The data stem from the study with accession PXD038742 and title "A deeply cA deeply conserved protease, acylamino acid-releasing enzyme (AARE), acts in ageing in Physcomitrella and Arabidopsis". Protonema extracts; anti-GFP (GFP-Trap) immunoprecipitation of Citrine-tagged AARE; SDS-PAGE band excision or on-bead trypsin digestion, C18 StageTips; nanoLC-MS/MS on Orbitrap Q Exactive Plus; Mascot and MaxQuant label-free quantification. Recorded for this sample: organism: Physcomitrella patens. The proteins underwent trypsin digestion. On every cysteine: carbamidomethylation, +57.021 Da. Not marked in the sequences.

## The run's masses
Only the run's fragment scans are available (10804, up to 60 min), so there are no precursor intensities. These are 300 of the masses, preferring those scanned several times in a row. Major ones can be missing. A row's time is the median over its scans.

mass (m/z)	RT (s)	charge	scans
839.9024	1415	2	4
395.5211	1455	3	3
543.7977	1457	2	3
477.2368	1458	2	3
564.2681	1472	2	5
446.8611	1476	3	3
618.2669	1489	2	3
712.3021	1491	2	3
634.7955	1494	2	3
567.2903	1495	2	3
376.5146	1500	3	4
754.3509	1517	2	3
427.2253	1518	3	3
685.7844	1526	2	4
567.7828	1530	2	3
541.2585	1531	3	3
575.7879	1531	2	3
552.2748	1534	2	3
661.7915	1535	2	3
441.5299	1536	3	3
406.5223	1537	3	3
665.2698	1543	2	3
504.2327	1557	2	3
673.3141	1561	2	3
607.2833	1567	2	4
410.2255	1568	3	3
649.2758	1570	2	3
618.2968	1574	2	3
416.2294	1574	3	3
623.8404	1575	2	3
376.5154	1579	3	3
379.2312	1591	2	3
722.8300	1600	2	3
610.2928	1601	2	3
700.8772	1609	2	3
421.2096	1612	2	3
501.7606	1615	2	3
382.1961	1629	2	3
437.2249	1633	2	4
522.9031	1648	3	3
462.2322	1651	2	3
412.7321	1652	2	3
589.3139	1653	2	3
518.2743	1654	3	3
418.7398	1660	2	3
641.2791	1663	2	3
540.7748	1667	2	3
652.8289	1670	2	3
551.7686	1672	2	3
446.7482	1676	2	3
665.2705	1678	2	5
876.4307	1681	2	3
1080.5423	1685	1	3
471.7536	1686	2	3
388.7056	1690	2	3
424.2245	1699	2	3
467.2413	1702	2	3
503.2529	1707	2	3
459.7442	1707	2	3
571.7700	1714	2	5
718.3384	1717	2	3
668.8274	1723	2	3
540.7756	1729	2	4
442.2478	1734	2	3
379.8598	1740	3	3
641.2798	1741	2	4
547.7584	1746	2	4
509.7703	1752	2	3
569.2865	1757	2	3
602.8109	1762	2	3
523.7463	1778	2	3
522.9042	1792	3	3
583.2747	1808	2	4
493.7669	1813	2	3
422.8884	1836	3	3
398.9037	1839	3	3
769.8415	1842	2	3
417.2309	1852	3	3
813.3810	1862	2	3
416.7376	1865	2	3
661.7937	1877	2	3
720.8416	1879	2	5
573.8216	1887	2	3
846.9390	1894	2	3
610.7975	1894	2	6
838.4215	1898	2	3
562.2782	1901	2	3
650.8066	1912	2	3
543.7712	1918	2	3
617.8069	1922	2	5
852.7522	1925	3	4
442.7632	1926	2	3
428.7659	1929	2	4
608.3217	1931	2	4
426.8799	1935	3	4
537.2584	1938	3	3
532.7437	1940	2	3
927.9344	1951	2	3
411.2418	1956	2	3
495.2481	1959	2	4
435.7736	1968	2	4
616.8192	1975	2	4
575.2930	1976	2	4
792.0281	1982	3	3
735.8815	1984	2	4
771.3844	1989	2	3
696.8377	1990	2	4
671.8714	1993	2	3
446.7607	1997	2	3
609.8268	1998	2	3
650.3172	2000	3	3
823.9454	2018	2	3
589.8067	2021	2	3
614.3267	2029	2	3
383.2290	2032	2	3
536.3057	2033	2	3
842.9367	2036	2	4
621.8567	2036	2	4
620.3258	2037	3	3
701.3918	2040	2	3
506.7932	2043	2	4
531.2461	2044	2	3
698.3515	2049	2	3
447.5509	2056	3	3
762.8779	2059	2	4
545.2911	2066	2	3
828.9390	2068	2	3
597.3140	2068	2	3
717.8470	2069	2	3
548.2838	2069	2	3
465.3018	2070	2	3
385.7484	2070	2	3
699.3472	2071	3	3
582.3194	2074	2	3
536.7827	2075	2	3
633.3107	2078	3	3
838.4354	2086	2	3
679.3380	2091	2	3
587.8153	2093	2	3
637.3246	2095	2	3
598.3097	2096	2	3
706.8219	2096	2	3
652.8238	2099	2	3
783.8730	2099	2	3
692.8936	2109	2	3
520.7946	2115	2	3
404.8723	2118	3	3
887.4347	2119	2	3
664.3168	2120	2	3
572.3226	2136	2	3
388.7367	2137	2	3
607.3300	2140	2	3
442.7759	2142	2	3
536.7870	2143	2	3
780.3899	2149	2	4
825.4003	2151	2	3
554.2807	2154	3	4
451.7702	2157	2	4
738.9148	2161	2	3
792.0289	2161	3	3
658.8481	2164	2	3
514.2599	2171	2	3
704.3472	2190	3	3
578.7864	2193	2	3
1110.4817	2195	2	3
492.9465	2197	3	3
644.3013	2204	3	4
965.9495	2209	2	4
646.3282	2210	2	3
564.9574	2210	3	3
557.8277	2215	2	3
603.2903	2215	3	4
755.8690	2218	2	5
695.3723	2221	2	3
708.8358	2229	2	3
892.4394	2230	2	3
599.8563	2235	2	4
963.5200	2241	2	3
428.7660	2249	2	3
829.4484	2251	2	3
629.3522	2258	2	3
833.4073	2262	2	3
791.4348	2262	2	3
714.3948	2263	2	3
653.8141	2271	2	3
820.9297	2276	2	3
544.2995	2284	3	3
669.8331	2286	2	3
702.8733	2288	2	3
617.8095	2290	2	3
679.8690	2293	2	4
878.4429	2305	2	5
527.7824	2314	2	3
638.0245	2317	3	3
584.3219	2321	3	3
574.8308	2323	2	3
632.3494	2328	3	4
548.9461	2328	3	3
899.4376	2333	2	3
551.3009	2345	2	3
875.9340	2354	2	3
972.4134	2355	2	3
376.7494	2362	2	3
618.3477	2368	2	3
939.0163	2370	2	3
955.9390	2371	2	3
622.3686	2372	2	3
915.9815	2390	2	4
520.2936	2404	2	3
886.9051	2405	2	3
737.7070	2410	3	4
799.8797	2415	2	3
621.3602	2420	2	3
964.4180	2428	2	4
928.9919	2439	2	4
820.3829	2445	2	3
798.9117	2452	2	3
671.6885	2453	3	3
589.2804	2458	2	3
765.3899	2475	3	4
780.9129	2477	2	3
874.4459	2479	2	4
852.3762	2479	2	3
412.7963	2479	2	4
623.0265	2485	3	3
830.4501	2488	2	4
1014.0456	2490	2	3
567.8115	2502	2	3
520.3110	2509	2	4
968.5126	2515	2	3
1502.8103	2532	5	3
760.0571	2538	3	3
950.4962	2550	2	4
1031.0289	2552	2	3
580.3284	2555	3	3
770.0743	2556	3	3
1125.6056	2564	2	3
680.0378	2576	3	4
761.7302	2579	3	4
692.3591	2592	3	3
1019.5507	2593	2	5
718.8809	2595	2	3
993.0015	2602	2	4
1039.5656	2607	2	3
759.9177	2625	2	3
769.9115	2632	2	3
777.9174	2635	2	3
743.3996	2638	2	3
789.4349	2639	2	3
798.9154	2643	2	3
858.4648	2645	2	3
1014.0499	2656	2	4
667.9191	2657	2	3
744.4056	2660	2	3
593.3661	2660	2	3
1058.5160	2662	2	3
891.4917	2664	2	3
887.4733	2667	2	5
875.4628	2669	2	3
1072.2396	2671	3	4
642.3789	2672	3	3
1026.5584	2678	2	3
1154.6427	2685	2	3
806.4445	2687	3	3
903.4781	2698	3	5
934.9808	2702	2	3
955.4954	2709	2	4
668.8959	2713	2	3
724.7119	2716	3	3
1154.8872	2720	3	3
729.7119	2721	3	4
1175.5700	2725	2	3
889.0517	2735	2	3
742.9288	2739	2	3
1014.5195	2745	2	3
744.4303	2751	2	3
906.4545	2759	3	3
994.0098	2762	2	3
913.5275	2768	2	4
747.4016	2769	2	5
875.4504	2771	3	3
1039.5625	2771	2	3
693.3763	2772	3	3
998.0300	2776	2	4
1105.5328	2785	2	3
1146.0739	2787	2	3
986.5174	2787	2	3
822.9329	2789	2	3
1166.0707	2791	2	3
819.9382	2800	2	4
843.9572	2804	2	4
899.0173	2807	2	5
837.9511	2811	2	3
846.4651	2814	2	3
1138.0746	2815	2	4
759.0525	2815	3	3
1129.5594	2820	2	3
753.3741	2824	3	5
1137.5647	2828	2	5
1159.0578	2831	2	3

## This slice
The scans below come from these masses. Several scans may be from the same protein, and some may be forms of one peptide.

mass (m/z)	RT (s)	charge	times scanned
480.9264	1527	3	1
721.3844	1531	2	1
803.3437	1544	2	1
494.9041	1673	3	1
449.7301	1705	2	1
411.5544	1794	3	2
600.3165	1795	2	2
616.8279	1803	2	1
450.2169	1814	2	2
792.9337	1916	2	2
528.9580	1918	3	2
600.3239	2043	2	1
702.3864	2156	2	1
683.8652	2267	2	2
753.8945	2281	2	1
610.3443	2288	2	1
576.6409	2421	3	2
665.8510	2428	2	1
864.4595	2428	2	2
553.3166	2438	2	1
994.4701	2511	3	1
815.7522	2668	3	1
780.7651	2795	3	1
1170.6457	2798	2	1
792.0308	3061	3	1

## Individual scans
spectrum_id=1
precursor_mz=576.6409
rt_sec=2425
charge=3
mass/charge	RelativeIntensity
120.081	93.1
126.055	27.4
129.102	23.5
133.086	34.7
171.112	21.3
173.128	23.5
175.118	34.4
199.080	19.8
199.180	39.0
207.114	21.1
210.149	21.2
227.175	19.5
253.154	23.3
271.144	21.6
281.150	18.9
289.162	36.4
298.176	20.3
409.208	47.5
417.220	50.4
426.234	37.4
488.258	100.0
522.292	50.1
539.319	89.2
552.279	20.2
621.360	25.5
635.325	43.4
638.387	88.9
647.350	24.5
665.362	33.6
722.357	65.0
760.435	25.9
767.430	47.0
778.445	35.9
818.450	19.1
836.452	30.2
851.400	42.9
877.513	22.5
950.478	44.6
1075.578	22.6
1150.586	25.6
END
Plausible peptides: {"ILVDHSIVESFAQGGR": "99%"}
Source protein: Beta-fructofuranosidase (LOC112283601, A0A2K1KFF0, Physcomitrium patens)
Ion assignments: [(175.118, "y_1"), (289.162, "y_3"), (417.220, "y_4"), (488.258, "y_5"), (635.325, "y_6"), (722.357, "y_7"), (851.400, "y_8"), (1150.586, "y_11"), (227.175, "b_2"), (665.362, "b_6"), (778.445, "b_7"), (877.513, "b_8"), (647.350, "b_6-H2O"), (760.435, "b_7-H2O"), (1075.578, "b_10-H2O"), (199.180, "a_2"), (120.081, "imm F")]

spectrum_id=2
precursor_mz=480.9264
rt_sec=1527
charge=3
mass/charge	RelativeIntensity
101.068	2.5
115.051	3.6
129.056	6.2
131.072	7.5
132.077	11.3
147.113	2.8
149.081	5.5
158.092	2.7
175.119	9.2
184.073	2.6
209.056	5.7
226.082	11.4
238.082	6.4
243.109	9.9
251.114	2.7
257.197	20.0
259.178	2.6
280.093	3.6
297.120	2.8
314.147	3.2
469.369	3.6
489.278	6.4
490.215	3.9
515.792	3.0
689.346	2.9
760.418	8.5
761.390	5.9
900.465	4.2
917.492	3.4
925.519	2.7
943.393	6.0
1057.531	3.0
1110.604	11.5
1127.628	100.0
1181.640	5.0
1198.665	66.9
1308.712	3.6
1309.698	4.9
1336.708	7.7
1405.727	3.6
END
Plausible peptides: {"NQAPIRGSQGSVAR": "99%"}
Source protein: Signal recognition particle subunit SRP72 (LOC112296139, A9THX6, Physcomitrium patens)
Ion assignments: [(175.119, "y_1"), (489.278, "y_5"), (761.390, "y_8"), (917.492, "y_9"), (515.792, "y_10 2+"), (1127.628, "y_11"), (1198.665, "y_12"), (243.109, "b_2"), (314.147, "b_3"), (158.092, "y_1-NH3"), (900.465, "y_9-NH3"), (1110.604, "y_11-NH3"), (1181.640, "y_12-NH3"), (1308.712, "y_13-H2O"), (1309.698, "y_13-NH3"), (226.082, "b_2-NH3"), (297.120, "b_3-NH3")]

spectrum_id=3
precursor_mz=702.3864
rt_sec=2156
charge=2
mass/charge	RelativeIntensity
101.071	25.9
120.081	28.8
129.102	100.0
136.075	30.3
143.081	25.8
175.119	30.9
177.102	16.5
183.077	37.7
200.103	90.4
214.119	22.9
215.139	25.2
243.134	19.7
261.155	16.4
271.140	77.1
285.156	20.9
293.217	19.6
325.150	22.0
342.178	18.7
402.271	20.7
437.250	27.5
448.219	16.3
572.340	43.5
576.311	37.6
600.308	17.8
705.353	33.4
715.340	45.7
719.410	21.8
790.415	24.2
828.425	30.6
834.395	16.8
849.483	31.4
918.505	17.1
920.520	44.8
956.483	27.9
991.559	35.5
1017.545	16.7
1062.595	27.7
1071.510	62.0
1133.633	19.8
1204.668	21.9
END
Plausible peptides: {"AQAAAAAGNYLLAAK": "99%"}
Source protein: Signal recognition particle subunit SRP72 (LOC112296139, A9THX6, Physcomitrium patens)
Ion assignments: [(402.271, "y_4"), (849.483, "y_8"), (920.520, "y_9"), (991.559, "y_10"), (1062.595, "y_11"), (1133.633, "y_12"), (1204.668, "y_13"), (200.103, "b_2"), (271.140, "b_3"), (342.178, "b_4"), (129.102, "y_1-H2O"), (183.077, "b_2-NH3"), (325.150, "b_4-NH3"), (214.119, "internal-AAA"), (285.156, "internal-AAAA"), (448.219, "internal-GNYL"), (101.071, "imm Q"), (136.075, "imm Y")]

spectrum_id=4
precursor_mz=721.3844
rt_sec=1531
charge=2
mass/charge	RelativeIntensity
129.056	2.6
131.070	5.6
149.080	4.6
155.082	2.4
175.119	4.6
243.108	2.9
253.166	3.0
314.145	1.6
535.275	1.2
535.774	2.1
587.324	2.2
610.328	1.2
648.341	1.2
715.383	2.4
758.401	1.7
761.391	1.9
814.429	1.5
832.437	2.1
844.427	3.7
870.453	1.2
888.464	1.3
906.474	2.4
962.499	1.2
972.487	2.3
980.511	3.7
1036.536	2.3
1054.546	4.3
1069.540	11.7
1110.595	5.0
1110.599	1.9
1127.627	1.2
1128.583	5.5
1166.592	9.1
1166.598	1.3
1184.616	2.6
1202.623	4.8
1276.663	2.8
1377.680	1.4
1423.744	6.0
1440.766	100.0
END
Plausible peptides: {"NQAPIRGSQGSVAR with an M+1 precursor": "60%", "none of these": "40%"}
Source protein: Signal recognition particle subunit SRP72 (LOC112296139, A9THX6, Physcomitrium patens), if the peptide is right
Ion assignments: [(175.119, "y_1"), (761.391, "y_8"), (1127.627, "y_11"), (243.108, "b_2"), (314.145, "b_3"), (1110.599, "y_11-NH3"), (1440.766, "parent")]

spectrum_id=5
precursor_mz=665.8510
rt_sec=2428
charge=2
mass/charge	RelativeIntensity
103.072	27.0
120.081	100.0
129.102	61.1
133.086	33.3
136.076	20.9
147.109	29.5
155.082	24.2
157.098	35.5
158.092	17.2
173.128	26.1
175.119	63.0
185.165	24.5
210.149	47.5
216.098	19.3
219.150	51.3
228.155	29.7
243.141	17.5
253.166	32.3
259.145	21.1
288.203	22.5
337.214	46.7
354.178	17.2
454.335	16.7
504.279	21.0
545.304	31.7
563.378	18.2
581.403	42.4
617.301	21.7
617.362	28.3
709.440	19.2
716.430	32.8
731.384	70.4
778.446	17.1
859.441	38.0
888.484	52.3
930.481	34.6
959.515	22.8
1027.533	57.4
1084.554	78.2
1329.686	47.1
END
Plausible peptides: {"VFGPAQWQELR": "99%"}
Source protein: Eukaryotic translation initiation factor 3 subunit M (LOC112294027, A9SDG3, Physcomitrium patens)
Ion assignments: [(175.119, "y_1"), (288.203, "y_2"), (545.304, "y_4"), (731.384, "y_5"), (859.441, "y_6"), (930.481, "y_7"), (1027.533, "y_8"), (1084.554, "y_9"), (158.092, "y_1-NH3"), (219.150, "a_2"), (354.178, "internal-GPAQ"), (120.081, "imm F")]

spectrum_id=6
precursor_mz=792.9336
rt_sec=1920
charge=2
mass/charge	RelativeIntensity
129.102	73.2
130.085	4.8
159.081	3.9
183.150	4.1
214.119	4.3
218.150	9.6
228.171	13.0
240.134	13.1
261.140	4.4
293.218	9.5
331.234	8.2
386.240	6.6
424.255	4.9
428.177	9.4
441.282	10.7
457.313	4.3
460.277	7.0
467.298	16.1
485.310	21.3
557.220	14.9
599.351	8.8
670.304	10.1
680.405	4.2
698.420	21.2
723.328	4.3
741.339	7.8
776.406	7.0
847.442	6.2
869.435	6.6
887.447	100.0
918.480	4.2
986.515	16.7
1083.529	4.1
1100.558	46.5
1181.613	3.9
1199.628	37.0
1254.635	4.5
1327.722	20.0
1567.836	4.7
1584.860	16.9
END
Plausible peptides: {"ASVKVNVPSNEELAK": "99%"}
Source protein: Chlorophyll a-b binding protein, chloroplastic (LOC112278009, A0A2K1ICT3, Physcomitrium patens)
Ion assignments: [(218.150, "y_2"), (331.234, "y_3"), (460.277, "y_4"), (887.447, "y_8"), (986.515, "y_9"), (1100.558, "y_10"), (1199.628, "y_11"), (1327.722, "y_12"), (386.240, "b_4"), (485.310, "b_5"), (599.351, "b_6"), (698.420, "b_7"), (1254.635, "b_12"), (129.102, "y_1-H2O"), (130.085, "y_1-NH3"), (869.435, "y_8-H2O"), (1083.529, "y_10-NH3"), (1181.613, "y_11-H2O"), (240.134, "b_3-H2O"), (467.298, "b_5-H2O"), (680.405, "b_7-H2O"), (457.313, "a_5"), (1584.860, "parent"), (214.119, "internal-VN"), (228.171, "internal-VK"), (428.177, "internal-PSNE"), (441.282, "internal-VKVN"), (557.220, "internal-PSNEE"), (670.304, "internal-PSNEEL")]

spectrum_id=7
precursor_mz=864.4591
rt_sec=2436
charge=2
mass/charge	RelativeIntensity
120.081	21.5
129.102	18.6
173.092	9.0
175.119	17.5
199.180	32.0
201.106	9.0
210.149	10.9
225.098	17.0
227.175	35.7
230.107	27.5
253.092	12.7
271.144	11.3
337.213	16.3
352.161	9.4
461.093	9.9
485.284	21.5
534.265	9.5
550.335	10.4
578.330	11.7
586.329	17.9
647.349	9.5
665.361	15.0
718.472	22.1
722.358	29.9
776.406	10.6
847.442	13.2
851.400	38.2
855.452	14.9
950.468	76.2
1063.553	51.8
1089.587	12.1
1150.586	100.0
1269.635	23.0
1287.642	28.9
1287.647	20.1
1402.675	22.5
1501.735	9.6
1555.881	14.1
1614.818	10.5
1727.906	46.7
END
Same neutral mass as scan 1, at another charge and at about the same time. The peaks in common include scan 1's b_2, b_6, y_1, y_7, y_8 and y_11.
Plausible peptides: {"ILVDHSIVESFAQGGR": "99%"}
Source protein: Beta-fructofuranosidase (LOC112283601, A0A2K1KFF0, Physcomitrium patens)
Ion assignments: [(175.119, "y_1"), (722.358, "y_7"), (851.400, "y_8"), (950.468, "y_9"), (1063.553, "y_10"), (1150.586, "y_11"), (1287.642, "y_12"), (1402.675, "y_13"), (1501.735, "y_14"), (1614.818, "y_15"), (227.175, "b_2"), (578.330, "b_5"), (665.361, "b_6"), (1269.635, "y_12-H2O"), (647.349, "b_6-H2O"), (199.180, "a_2"), (550.335, "a_5"), (855.452, "parent-H2O 2+"), (1727.906, "parent"), (225.098, "internal-HS"), (253.092, "internal-DH"), (352.161, "internal-VDH"), (120.081, "imm F")]

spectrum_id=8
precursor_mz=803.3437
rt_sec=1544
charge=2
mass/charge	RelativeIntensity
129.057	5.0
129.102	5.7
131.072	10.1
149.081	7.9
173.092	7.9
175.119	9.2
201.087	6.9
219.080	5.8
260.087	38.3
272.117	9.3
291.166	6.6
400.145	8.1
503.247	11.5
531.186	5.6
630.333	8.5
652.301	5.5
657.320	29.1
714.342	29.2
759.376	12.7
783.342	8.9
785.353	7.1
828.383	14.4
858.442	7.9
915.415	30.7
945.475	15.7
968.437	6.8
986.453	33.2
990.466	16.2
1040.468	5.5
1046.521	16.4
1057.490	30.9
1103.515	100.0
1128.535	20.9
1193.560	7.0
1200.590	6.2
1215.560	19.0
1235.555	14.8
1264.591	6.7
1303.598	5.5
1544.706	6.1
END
Plausible peptides: {"SGDMSAAASNGPGPDSGK": "99%"}
Source protein: Signal recognition particle subunit SRP72 (LOC112296139, A9THX6, Physcomitrium patens)
Ion assignments: [(291.166, "y_3"), (503.247, "y_5"), (657.320, "y_7"), (714.342, "y_8"), (828.383, "y_9"), (915.415, "y_10"), (986.453, "y_11"), (1057.490, "y_12"), (1128.535, "y_13"), (1215.560, "y_14"), (260.087, "b_3"), (129.102, "y_1-H2O"), (968.437, "y_11-H2O"), (1040.468, "y_12-NH3"), (531.186, "b_6-H2O"), (219.080, "internal-MS")]

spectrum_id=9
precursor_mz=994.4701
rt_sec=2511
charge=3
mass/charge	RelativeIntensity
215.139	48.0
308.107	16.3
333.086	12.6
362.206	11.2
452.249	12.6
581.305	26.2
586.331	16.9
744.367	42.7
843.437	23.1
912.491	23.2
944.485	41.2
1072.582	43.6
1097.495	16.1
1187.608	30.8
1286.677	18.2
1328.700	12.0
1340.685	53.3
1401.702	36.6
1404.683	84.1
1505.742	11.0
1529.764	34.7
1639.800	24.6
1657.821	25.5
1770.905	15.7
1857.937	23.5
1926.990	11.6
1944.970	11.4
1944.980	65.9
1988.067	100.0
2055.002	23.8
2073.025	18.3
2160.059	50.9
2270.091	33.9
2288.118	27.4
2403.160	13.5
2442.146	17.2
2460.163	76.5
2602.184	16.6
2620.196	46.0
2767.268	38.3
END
Plausible peptides: {"TLFCGDQSQSSLQQDVDKTVYGSYVR": "99%"}
Source protein: Beta-fructofuranosidase (LOC112283601, A0A2K1KFF0, Physcomitrium patens)
Ion assignments: [(581.305, "y_5"), (744.367, "y_6"), (843.437, "y_7"), (944.485, "y_8"), (1072.582, "y_9"), (1187.608, "y_10"), (1286.677, "y_11"), (1401.702, "y_12"), (1529.764, "y_13"), (1657.821, "y_14"), (1770.905, "y_15"), (1857.937, "y_16"), (1944.970, "y_17"), (2073.025, "y_18"), (2160.059, "y_19"), (2288.118, "y_20"), (2403.160, "y_21"), (2460.163, "y_22"), (2620.196, "y_23"), (2767.268, "y_24"), (215.139, "b_2"), (362.206, "b_3"), (1639.800, "y_14-H2O"), (2055.002, "y_18-H2O"), (2270.091, "y_20-H2O"), (2442.146, "y_22-H2O"), (2602.184, "y_23-H2O"), (308.107, "internal-FC"), (333.086, "internal-CGD")]

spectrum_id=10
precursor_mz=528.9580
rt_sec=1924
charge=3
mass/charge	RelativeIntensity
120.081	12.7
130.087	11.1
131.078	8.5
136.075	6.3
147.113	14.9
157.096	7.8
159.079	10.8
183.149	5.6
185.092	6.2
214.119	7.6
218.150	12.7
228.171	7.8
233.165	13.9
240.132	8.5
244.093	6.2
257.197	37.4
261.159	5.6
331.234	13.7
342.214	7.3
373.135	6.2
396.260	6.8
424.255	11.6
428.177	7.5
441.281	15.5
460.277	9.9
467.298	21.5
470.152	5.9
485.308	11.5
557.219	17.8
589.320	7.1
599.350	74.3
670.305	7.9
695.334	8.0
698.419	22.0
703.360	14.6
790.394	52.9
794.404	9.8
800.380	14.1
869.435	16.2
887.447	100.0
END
Same neutral mass as scan 6, in a different charge state and at about the same time. Recurring here: scan 6's b_5, b_6, b_7, y_2, y_3, y_4 and y_8.
Plausible peptides: {"ASVKVNVPSNEELAK": "99%"}
Source protein: Chlorophyll a-b binding protein, chloroplastic (LOC112278009, A0A2K1ICT3, Physcomitrium patens)
Ion assignments: [(147.113, "y_1"), (218.150, "y_2"), (331.234, "y_3"), (460.277, "y_4"), (589.320, "y_5"), (703.360, "y_6"), (790.394, "y_7"), (887.447, "y_8"), (159.079, "b_2"), (485.308, "b_5"), (599.350, "b_6"), (698.419, "b_7"), (130.087, "y_1-NH3"), (869.435, "y_8-H2O"), (240.132, "b_3-H2O"), (467.298, "b_5-H2O"), (157.096, "internal-PS-CO"), (185.092, "internal-PS"), (214.119, "internal-VN"), (228.171, "internal-VK"), (244.093, "internal-NE"), (342.214, "internal-KVN"), (373.135, "internal-NEE"), (428.177, "internal-PSNE"), (441.281, "internal-VKVN"), (557.219, "internal-PSNEE"), (670.305, "internal-PSNEEL")]

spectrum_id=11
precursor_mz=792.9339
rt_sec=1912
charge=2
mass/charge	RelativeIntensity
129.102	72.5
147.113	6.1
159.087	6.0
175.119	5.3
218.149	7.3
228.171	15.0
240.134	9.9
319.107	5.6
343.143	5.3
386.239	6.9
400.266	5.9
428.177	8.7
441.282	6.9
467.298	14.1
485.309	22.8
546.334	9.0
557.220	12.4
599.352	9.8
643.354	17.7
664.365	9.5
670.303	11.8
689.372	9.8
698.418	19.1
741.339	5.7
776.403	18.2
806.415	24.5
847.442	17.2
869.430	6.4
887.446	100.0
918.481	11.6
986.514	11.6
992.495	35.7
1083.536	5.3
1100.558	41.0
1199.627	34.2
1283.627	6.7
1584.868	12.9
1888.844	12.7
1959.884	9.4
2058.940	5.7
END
The same precursor as scan 6 and at about the same time. The peaks in common include scan 6's b_5, b_6, b_7, y_2, y_8, y_9, y_10 and y_11.
Plausible peptides: {"ASVKVNVPSNEELAK": "99%"}
Source protein: Chlorophyll a-b binding protein, chloroplastic (LOC112278009, A0A2K1ICT3, Physcomitrium patens)
Ion assignments: [(147.113, "y_1"), (218.149, "y_2"), (887.446, "y_8"), (986.514, "y_9"), (1100.558, "y_10"), (1199.627, "y_11"), (664.365, "y_12 2+"), (386.239, "b_4"), (485.309, "b_5"), (599.352, "b_6"), (698.418, "b_7"), (129.102, "y_1-H2O"), (869.430, "y_8-H2O"), (1083.536, "y_10-NH3"), (240.134, "b_3-H2O"), (467.298, "b_5-H2O"), (228.171, "internal-VK"), (428.177, "internal-PSNE"), (441.282, "internal-VKVN"), (557.220, "internal-PSNEE"), (670.303, "internal-PSNEEL")]
Apparently also in the isolation window: STSDSIWYGADRPK, charge 2, m/z 791.88; its peaks: y_3 400.266, y_6 643.354, y_7 806.415, y_8 992.495

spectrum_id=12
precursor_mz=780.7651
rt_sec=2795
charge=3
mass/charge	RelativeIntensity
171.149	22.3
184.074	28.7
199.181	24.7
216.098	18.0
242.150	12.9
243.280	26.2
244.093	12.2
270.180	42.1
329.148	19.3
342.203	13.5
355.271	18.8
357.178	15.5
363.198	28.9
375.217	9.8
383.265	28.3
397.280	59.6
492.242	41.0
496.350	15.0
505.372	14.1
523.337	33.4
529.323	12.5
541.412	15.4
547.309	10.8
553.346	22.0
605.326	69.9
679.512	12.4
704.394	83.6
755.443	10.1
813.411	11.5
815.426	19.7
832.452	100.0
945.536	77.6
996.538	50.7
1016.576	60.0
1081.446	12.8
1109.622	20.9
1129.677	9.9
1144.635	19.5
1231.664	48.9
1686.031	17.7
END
Plausible peptides: {"VVALIQENEISQALQVIESTR": "99%"}
Source protein: Signal recognition particle subunit SRP72 (LOC112296139, A9THX6, Physcomitrium patens)
Ion assignments: [(363.198, "y_3"), (492.242, "y_4"), (605.326, "y_5"), (704.394, "y_6"), (832.452, "y_7"), (945.536, "y_8"), (1016.576, "y_9"), (1144.635, "y_10"), (1231.664, "y_11"), (270.180, "b_3"), (383.265, "b_4"), (496.350, "b_5"), (996.538, "b_9"), (1109.622, "b_10"), (815.426, "y_7-NH3"), (171.149, "a_2"), (355.271, "a_4"), (216.098, "internal-SQ"), (242.150, "internal-IQ"), (244.093, "internal-EN"), (342.203, "internal-VIE"), (357.178, "internal-NEI"), (397.280, "internal-VALI")]

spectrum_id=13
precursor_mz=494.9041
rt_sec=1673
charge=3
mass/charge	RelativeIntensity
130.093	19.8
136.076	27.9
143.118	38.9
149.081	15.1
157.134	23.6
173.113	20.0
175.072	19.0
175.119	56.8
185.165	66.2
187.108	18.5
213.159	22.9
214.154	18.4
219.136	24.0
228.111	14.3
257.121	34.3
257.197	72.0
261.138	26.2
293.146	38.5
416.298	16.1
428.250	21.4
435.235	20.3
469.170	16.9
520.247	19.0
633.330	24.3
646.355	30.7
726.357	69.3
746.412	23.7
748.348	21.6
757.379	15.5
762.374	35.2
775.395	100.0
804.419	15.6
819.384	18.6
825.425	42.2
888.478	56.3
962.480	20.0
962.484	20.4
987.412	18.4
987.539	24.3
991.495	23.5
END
Plausible peptides: {"SSSSATHVYQPYR": "99%"}
Source protein: Beta-fructofuranosidase (LOC112283601, A0A2K1KFF0, Physcomitrium patens)
Ion assignments: [(175.119, "y_1"), (435.235, "y_3"), (726.357, "y_5"), (825.425, "y_6"), (962.484, "y_7"), (175.072, "b_2"), (136.076, "imm Y")]
Apparently also in the isolation window: VLEDDLKR, charge 2, m/z 494.28; its peaks: b_2 213.159, y_3 416.298, y_5 646.355, y_6 775.395, y_7 888.478

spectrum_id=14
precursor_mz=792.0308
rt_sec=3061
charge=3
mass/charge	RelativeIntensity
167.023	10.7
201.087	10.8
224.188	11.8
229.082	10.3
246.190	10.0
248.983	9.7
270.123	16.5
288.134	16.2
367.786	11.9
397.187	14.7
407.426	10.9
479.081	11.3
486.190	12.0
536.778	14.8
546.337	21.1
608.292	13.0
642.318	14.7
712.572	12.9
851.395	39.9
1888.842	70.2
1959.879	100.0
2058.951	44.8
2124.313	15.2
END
Plausible peptides: unassigned

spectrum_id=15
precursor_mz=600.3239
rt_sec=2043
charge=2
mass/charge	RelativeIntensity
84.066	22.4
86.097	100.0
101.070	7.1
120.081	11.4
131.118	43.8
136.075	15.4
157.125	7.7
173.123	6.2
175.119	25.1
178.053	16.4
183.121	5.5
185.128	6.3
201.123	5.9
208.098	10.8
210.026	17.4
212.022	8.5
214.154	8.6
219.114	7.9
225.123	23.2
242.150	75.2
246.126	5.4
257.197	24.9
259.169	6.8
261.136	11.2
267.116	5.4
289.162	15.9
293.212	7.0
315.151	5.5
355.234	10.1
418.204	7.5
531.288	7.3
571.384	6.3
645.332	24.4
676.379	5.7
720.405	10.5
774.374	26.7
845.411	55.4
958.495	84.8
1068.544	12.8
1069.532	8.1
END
Plausible peptides: {"LQLAENLENR": "99%"}
Source protein: Signal recognition particle subunit SRP72 (LOC112296139, A9THX6, Physcomitrium patens)
Ion assignments: [(175.119, "y_1"), (289.162, "y_2"), (418.204, "y_3"), (531.288, "y_4"), (645.332, "y_5"), (774.374, "y_6"), (845.411, "y_7"), (958.495, "y_8"), (242.150, "b_2"), (355.234, "b_3"), (1068.544, "y_9-H2O"), (1069.532, "y_9-NH3"), (225.123, "b_2-NH3"), (214.154, "a_2"), (185.128, "internal-LA"), (86.097, "imm L/I"), (101.070, "imm Q")]

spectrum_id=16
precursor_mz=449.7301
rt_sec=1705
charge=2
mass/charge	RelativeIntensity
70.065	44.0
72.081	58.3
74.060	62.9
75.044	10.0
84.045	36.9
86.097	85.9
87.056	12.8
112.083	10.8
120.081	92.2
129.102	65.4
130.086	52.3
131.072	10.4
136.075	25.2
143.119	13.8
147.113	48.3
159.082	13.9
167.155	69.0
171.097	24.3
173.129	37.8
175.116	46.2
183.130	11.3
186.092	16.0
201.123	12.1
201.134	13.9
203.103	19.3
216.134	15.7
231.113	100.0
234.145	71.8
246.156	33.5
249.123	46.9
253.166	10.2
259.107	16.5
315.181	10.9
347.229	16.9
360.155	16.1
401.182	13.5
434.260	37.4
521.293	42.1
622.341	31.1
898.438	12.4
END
Plausible peptides: {"EFTSSLSK": "99%"}
Source protein: Signal recognition particle subunit SRP72 (LOC112296139, A9THX6, Physcomitrium patens)
Ion assignments: [(147.113, "y_1"), (234.145, "y_2"), (347.229, "y_3"), (434.260, "y_4"), (521.293, "y_5"), (622.341, "y_6"), (129.102, "y_1-H2O"), (130.086, "y_1-NH3"), (216.134, "y_2-H2O"), (259.107, "b_2-H2O"), (360.155, "b_3-H2O"), (249.123, "a_2"), (173.129, "internal-SL-CO"), (201.123, "internal-SL"), (74.060, "imm T"), (84.045, "imm E-H2O"), (86.097, "imm L/I"), (120.081, "imm F")]

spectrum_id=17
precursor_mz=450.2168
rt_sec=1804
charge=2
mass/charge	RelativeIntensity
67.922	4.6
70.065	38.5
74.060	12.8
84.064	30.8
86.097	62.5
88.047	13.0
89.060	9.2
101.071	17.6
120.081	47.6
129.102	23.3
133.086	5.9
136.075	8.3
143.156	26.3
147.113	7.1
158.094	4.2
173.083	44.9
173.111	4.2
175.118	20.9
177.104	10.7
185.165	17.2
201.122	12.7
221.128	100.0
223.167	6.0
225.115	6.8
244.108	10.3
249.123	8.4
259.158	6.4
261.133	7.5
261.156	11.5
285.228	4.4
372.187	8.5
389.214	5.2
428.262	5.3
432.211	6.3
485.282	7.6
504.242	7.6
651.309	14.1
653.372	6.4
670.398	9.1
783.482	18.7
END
Plausible peptides: {"TFFDQNK": "99%"}
Source protein: Beta-fructofuranosidase (LOC112283601, A0A2K1KFF0, Physcomitrium patens)
Ion assignments: [(147.113, "y_1"), (261.156, "y_2"), (389.214, "y_3"), (504.242, "y_4"), (651.309, "y_5"), (249.123, "b_2"), (129.102, "y_1-H2O"), (372.187, "y_3-NH3"), (244.108, "y_4-NH3 2+"), (74.060, "a_1"), (221.128, "a_2"), (101.071, "imm Q"), (120.081, "imm F")]

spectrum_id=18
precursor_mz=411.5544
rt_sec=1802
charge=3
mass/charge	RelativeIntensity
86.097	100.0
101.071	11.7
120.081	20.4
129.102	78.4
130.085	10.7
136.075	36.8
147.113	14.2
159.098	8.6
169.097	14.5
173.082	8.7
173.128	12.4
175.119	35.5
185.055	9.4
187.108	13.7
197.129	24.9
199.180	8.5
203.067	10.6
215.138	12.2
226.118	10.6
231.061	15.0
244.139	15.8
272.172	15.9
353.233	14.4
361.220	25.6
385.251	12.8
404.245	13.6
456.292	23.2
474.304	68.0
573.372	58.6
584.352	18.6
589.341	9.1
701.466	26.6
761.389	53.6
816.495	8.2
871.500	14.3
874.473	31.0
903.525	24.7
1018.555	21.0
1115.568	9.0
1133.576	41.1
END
Plausible peptides: {"VDDSDKVLSVR": "99%"}
Source protein: Beta-fructofuranosidase (LOC112283601, A0A2K1KFF0, Physcomitrium patens)
Ion assignments: [(175.119, "y_1"), (361.220, "y_3"), (474.304, "y_4"), (573.372, "y_5"), (701.466, "y_6"), (816.495, "y_7"), (903.525, "y_8"), (1018.555, "y_9"), (1133.576, "y_10"), (456.292, "y_4-H2O"), (1115.568, "y_10-H2O"), (187.108, "a_2"), (185.055, "internal-DS-H2O"), (203.067, "internal-DS"), (231.061, "internal-DD"), (86.097, "imm L/I")]

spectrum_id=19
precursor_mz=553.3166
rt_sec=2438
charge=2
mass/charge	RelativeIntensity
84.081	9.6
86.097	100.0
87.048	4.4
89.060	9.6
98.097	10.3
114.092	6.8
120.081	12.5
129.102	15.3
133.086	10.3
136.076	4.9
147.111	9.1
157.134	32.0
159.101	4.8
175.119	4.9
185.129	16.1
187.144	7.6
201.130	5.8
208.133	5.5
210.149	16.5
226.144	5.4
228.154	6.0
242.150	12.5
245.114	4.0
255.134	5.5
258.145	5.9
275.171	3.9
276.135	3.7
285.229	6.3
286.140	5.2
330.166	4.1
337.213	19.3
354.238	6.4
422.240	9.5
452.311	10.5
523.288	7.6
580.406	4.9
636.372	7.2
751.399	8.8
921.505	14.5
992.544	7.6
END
Plausible peptides: {"IAGLDLTFQK": "99%"}
Source protein: Signal recognition particle subunit SRP72 (LOC112296139, A9THX6, Physcomitrium patens)
Ion assignments: [(147.111, "y_1"), (275.171, "y_2"), (422.240, "y_3"), (523.288, "y_4"), (636.372, "y_5"), (751.399, "y_6"), (921.505, "y_8"), (992.544, "y_9"), (185.129, "b_2"), (242.150, "b_3"), (129.102, "y_1-H2O"), (258.145, "y_2-NH3"), (157.134, "a_2"), (276.135, "internal-FQ"), (286.140, "internal-GLD"), (330.166, "internal-DLT"), (84.081, "imm K-NH3"), (86.097, "imm L/I"), (120.081, "imm F")]

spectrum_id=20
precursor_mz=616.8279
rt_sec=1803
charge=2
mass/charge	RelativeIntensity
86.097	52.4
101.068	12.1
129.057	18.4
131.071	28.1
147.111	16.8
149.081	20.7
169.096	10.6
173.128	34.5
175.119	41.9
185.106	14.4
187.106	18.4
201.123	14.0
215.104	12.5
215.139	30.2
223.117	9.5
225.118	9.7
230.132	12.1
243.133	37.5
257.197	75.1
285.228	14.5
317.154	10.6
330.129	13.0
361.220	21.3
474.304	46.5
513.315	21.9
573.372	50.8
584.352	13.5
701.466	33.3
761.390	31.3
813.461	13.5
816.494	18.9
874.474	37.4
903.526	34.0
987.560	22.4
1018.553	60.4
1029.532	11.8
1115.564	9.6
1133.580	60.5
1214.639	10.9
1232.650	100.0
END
Same neutral mass as scan 18, at another charge and at about the same time. Shared peaks include that scan's y_3, y_4, y_5, y_6, y_7, y_8, y_9 and y_10.
Plausible peptides: {"VDDSDKVLSVR": "99%"}
Source protein: Beta-fructofuranosidase (LOC112283601, A0A2K1KFF0, Physcomitrium patens)
Ion assignments: [(175.119, "y_1"), (361.220, "y_3"), (474.304, "y_4"), (573.372, "y_5"), (701.466, "y_6"), (816.494, "y_7"), (903.526, "y_8"), (1018.553, "y_9"), (1133.580, "y_10"), (215.104, "b_2"), (330.129, "b_3"), (1115.564, "y_10-H2O"), (187.106, "a_2"), (1232.650, "parent"), (173.128, "internal-LS-CO"), (201.123, "internal-LS"), (86.097, "imm L/I")]

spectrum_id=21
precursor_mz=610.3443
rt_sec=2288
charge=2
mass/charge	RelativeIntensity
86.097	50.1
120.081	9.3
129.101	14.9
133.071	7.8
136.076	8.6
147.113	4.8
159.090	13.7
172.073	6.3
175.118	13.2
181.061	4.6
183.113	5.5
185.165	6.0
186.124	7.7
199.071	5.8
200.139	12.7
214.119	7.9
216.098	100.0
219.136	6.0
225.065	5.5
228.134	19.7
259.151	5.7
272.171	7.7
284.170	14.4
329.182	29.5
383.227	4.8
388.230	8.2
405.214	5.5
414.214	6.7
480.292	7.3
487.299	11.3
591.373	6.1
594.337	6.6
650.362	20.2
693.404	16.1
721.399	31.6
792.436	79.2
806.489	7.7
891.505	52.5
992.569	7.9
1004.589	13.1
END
Plausible peptides: {"TNIVAAYVVGGR": "99%"}
Source protein: Signal recognition particle subunit SRP72 (LOC112296139, A9THX6, Physcomitrium patens)
Ion assignments: [(175.118, "y_1"), (388.230, "y_4"), (487.299, "y_5"), (650.362, "y_6"), (721.399, "y_7"), (792.436, "y_8"), (891.505, "y_9"), (1004.589, "y_10"), (216.098, "b_2"), (329.182, "b_3"), (199.071, "b_2-NH3"), (200.139, "internal-NI-CO"), (214.119, "internal-VGG"), (228.134, "internal-NI"), (405.214, "internal-VAAY"), (86.097, "imm L/I"), (136.076, "imm Y")]

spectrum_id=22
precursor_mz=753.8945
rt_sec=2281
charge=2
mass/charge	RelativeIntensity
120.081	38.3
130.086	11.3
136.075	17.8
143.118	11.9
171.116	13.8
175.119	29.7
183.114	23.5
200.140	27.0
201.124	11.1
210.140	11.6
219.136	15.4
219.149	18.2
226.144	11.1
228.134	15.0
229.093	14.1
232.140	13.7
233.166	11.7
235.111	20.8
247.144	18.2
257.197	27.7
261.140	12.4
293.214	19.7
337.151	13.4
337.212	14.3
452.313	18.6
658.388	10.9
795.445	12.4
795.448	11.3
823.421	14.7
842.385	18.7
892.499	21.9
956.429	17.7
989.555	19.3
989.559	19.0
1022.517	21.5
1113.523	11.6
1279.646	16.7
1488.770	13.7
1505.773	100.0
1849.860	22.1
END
Plausible peptides: {"QVGSLAQFTAVEEK": "60%", "none of these": "40%"}
Source protein: Enoyl reductase (ER) domain-containing protein (LOC112285054, A0A2K1KCY1, Physcomitrium patens), if the peptide is right
Ion assignments: [(823.421, "y_7"), (1022.517, "y_9"), (1279.646, "y_12"), (228.134, "b_2"), (130.086, "y_1-NH3"), (200.140, "a_2"), (120.081, "imm F")]

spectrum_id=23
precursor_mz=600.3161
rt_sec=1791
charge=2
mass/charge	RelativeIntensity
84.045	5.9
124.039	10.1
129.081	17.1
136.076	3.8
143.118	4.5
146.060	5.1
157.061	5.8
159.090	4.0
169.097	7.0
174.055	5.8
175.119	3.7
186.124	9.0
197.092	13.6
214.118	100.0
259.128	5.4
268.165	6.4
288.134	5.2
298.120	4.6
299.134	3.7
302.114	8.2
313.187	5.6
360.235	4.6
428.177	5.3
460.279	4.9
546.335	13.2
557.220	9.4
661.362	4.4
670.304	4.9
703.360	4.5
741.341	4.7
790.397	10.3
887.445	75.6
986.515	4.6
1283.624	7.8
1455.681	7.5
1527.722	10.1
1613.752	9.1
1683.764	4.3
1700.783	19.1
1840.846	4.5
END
Compared with scan 10, this peptide measures about 385.23 Da lighter. Shared peaks include scan 10's y_4, y_6, y_7 and y_8. Shifted by that mass: scan 10's b_6 to 214.118 (b_2 here), b_7 to 313.187 (b_3 here).
Plausible peptides: {"VNVPSNEELAK": "99%"}
Source protein: Chlorophyll a-b binding protein, chloroplastic (LOC112278009, A0A2K1ICT3, Physcomitrium patens)
Ion assignments: [(460.279, "y_4"), (703.360, "y_6"), (790.397, "y_7"), (887.445, "y_8"), (986.515, "y_9"), (214.118, "b_2"), (313.187, "b_3"), (197.092, "b_2-NH3"), (186.124, "a_2"), (299.134, "internal-PSN"), (428.177, "internal-PSNE"), (557.220, "internal-PSNEE"), (670.304, "internal-PSNEEL"), (84.045, "imm E-H2O")]

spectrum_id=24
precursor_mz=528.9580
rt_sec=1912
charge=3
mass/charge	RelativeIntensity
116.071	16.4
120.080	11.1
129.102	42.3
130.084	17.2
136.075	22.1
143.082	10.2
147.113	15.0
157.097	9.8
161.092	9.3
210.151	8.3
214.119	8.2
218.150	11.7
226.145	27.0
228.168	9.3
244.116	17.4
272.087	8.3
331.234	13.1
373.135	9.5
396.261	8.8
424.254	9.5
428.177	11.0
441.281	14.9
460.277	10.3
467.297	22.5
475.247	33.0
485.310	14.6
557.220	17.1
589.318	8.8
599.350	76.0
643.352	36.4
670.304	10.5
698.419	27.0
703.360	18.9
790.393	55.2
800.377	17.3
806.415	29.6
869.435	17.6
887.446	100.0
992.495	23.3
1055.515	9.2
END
The same precursor as scan 10 and at about the same time. The peaks in common include scan 10's y_1, y_2, y_3, y_4, y_5, y_6, y_7 and y_8.
Plausible peptides: {"ASVKVNVPSNEELAK": "99%"}
Source protein: Chlorophyll a-b binding protein, chloroplastic (LOC112278009, A0A2K1ICT3, Physcomitrium patens)
Ion assignments: [(147.113, "y_1"), (218.150, "y_2"), (331.234, "y_3"), (460.277, "y_4"), (589.318, "y_5"), (703.360, "y_6"), (790.393, "y_7"), (887.446, "y_8"), (485.310, "b_5"), (599.350, "b_6"), (698.419, "b_7"), (129.102, "y_1-H2O"), (130.084, "y_1-NH3"), (869.435, "y_8-H2O"), (467.297, "b_5-H2O"), (214.119, "internal-VN"), (373.135, "internal-NEE"), (428.177, "internal-PSNE"), (441.281, "internal-VKVN"), (557.220, "internal-PSNEE"), (670.304, "internal-PSNEEL")]

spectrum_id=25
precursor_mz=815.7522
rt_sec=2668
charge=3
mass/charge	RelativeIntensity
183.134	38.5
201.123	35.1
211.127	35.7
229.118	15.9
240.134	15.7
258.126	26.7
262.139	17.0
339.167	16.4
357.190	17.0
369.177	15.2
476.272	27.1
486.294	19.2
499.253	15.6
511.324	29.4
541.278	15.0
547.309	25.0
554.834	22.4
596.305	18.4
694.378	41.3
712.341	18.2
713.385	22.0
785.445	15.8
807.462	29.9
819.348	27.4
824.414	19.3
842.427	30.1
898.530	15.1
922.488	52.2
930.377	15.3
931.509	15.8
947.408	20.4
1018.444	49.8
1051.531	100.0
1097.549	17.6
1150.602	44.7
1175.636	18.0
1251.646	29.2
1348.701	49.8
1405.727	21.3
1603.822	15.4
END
Plausible peptides: {"EKEQVVEPTGPTVEDLFATLDK": "99%"}
Source protein: Signal recognition particle subunit SRP72 (LOC112296139, A9THX6, Physcomitrium patens)
Ion assignments: [(262.139, "y_2"), (476.272, "y_4"), (547.309, "y_5"), (694.378, "y_6"), (807.462, "y_7"), (922.488, "y_8"), (1051.531, "y_9"), (1150.602, "y_10"), (1251.646, "y_11"), (1348.701, "y_12"), (1405.727, "y_13"), (1603.822, "y_15"), (258.126, "b_4 2+"), (713.385, "b_6"), (842.427, "b_7"), (1097.549, "b_10"), (240.134, "b_2-H2O"), (369.177, "b_3-H2O"), (596.305, "b_5-H2O"), (824.414, "b_7-H2O"), (201.123, "internal-TV"), (229.118, "internal-VE")]

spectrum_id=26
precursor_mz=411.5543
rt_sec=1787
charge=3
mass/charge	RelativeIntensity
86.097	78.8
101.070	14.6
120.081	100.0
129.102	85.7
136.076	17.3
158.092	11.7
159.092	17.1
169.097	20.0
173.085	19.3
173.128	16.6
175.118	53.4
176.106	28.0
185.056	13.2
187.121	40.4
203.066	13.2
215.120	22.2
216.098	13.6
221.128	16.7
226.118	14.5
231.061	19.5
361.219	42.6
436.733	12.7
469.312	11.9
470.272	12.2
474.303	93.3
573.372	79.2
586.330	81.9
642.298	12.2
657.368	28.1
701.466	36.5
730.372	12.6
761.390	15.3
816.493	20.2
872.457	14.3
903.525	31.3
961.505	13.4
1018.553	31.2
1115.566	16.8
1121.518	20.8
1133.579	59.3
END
Same neutral mass as scan 20, at another charge and at about the same time. Shared peaks include scan 20's y_3, y_4, y_5, y_6, y_7, y_8, y_9 and y_10.
Plausible peptides: {"VDDSDKVLSVR": "99%"}
Source protein: Beta-fructofuranosidase (LOC112283601, A0A2K1KFF0, Physcomitrium patens)
Ion assignments: [(175.118, "y_1"), (361.219, "y_3"), (474.303, "y_4"), (573.372, "y_5"), (701.466, "y_6"), (816.493, "y_7"), (903.525, "y_8"), (1018.553, "y_9"), (1133.579, "y_10"), (158.092, "y_1-NH3"), (1115.566, "y_10-H2O"), (185.056, "internal-DS-H2O"), (203.066, "internal-DS"), (231.061, "internal-DD"), (86.097, "imm L/I")]

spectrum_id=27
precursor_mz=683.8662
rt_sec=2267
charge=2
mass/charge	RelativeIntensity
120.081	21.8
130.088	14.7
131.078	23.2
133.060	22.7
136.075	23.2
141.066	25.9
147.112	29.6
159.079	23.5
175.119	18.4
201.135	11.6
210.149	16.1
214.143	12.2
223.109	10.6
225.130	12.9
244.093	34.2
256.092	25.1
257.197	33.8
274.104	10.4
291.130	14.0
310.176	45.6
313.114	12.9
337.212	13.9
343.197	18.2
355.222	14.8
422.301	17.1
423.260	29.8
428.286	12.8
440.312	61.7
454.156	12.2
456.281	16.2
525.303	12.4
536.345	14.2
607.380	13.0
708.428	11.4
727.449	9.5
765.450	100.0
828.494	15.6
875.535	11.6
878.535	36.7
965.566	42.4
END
Plausible peptides: {"GTDQSIGTALLYK": "99%"}
Source protein: Beta-fructofuranosidase (LOC112283601, A0A2K1KFF0, Physcomitrium patens)
Ion assignments: [(147.112, "y_1"), (310.176, "y_2"), (423.260, "y_3"), (536.345, "y_4"), (607.380, "y_5"), (708.428, "y_6"), (765.450, "y_7"), (878.535, "y_8"), (965.566, "y_9"), (159.079, "b_2"), (274.104, "b_3"), (130.088, "y_1-NH3"), (141.066, "b_2-H2O"), (256.092, "b_3-H2O"), (244.093, "internal-DQ"), (343.197, "internal-IGTA"), (136.075, "imm Y")]

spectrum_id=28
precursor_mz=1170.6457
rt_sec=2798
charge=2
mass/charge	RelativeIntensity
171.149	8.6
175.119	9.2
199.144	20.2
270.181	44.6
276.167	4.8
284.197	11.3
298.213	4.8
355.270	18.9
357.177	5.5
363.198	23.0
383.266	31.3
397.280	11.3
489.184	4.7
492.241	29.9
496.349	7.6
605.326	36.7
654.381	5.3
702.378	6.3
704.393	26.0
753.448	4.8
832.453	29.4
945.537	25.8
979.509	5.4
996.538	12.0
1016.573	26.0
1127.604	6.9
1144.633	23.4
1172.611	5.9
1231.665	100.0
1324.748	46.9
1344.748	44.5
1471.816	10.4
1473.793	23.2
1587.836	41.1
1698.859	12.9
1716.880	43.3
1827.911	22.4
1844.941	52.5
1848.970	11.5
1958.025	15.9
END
Same neutral mass as scan 12, in a different charge state and at about the same time. Shared peaks include that scan's y_4, y_5, y_6, y_7, y_8, y_9, y_10 and y_11.
Plausible peptides: {"VVALIQENEISQALQVIESTR": "99%"}
Source protein: Signal recognition particle subunit SRP72 (LOC112296139, A9THX6, Physcomitrium patens)
Ion assignments: [(175.119, "y_1"), (276.167, "y_2"), (363.198, "y_3"), (492.241, "y_4"), (605.326, "y_5"), (704.393, "y_6"), (832.453, "y_7"), (945.537, "y_8"), (1016.573, "y_9"), (1144.633, "y_10"), (1231.665, "y_11"), (1344.748, "y_12"), (1473.793, "y_13"), (1587.836, "y_14"), (1716.880, "y_15"), (1844.941, "y_16"), (1958.025, "y_17"), (979.509, "y_17 2+"), (199.144, "b_2"), (270.181, "b_3"), (383.266, "b_4"), (496.349, "b_5"), (753.448, "b_7"), (996.538, "b_9"), (1127.604, "y_10-NH3"), (1698.859, "y_15-H2O"), (1827.911, "y_16-NH3"), (171.149, "a_2"), (355.270, "a_4"), (284.197, "internal-VAL"), (298.213, "internal-ALI"), (357.177, "internal-NEI"), (397.280, "internal-VALI")]

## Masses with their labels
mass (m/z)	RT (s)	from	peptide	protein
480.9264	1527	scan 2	NQAPIRGSQGSVAR	Signal recognition particle subunit SRP72 (A9THX6)
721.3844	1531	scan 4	NQAPIRGSQGSVAR with an M+1 precursor (uncertain)	Signal recognition particle subunit SRP72 (A9THX6), if the peptide is right
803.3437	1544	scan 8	SGDMSAAASNGPGPDSGK	Signal recognition particle subunit SRP72 (A9THX6)
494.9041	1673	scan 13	SSSSATHVYQPYR	Beta-fructofuranosidase (A0A2K1KFF0)
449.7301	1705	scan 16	EFTSSLSK	Signal recognition particle subunit SRP72 (A9THX6)
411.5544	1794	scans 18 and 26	VDDSDKVLSVR	Beta-fructofuranosidase (A0A2K1KFF0)
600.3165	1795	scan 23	VNVPSNEELAK	Chlorophyll a-b binding protein, chloroplastic (A0A2K1ICT3)
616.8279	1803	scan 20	VDDSDKVLSVR	Beta-fructofuranosidase (A0A2K1KFF0)
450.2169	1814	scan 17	TFFDQNK	Beta-fructofuranosidase (A0A2K1KFF0)
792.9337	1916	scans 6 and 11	ASVKVNVPSNEELAK	Chlorophyll a-b binding protein, chloroplastic (A0A2K1ICT3)
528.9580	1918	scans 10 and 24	ASVKVNVPSNEELAK	Chlorophyll a-b binding protein, chloroplastic (A0A2K1ICT3)
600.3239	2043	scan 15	LQLAENLENR	Signal recognition particle subunit SRP72 (A9THX6)
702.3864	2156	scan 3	AQAAAAAGNYLLAAK	Signal recognition particle subunit SRP72 (A9THX6)
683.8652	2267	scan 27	GTDQSIGTALLYK	Beta-fructofuranosidase (A0A2K1KFF0)
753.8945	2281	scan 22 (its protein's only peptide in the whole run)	QVGSLAQFTAVEEK (uncertain)	Enoyl reductase (ER) domain-containing protein (A0A2K1KCY1), if the peptide is right (rests on one peptide)
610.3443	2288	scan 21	TNIVAAYVVGGR	Signal recognition particle subunit SRP72 (A9THX6)
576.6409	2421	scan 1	ILVDHSIVESFAQGGR	Beta-fructofuranosidase (A0A2K1KFF0)
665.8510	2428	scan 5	VFGPAQWQELR	Eukaryotic translation initiation factor 3 subunit M (A9SDG3)
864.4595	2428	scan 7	ILVDHSIVESFAQGGR	Beta-fructofuranosidase (A0A2K1KFF0)
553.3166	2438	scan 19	IAGLDLTFQK	Signal recognition particle subunit SRP72 (A9THX6)
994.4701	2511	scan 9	TLFCGDQSQSSLQQDVDKTVYGSYVR	Beta-fructofuranosidase (A0A2K1KFF0)
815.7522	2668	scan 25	EKEQVVEPTGPTVEDLFATLDK	Signal recognition particle subunit SRP72 (A9THX6)
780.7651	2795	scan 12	VVALIQENEISQALQVIESTR	Signal recognition particle subunit SRP72 (A9THX6)
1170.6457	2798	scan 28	VVALIQENEISQALQVIESTR	Signal recognition particle subunit SRP72 (A9THX6)
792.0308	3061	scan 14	unknown	-

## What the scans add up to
- Scans 1, 7, 9, 13, 17, 18, 20, 26 and 27: 6 peptides of Beta-fructofuranosidase (LOC112283601, A0A2K1KFF0, Physcomitrium patens). These scans cover residues 49-61, 227-239, 339-345 and 507-559 of its 608 residues.
- Scans 2, 3, 8, 12, 15, 16, 19, 21, 25 and 28: 9 peptides of Signal recognition particle subunit SRP72 (LOC112296139, A9THX6, Physcomitrium patens). These scans cover residues 20-41, 73-103, 166-177, 318-327, 355-362, 410-424, 632-645 and 648-665 of its 692 residues. Scan 4 may belong here too.
- Scans 6, 10, 11, 23 and 24: 2 peptides of Chlorophyll a-b binding protein, chloroplastic (LOC112278009, A0A2K1ICT3, Physcomitrium patens). These scans cover residues 61-75 of its 297 residues.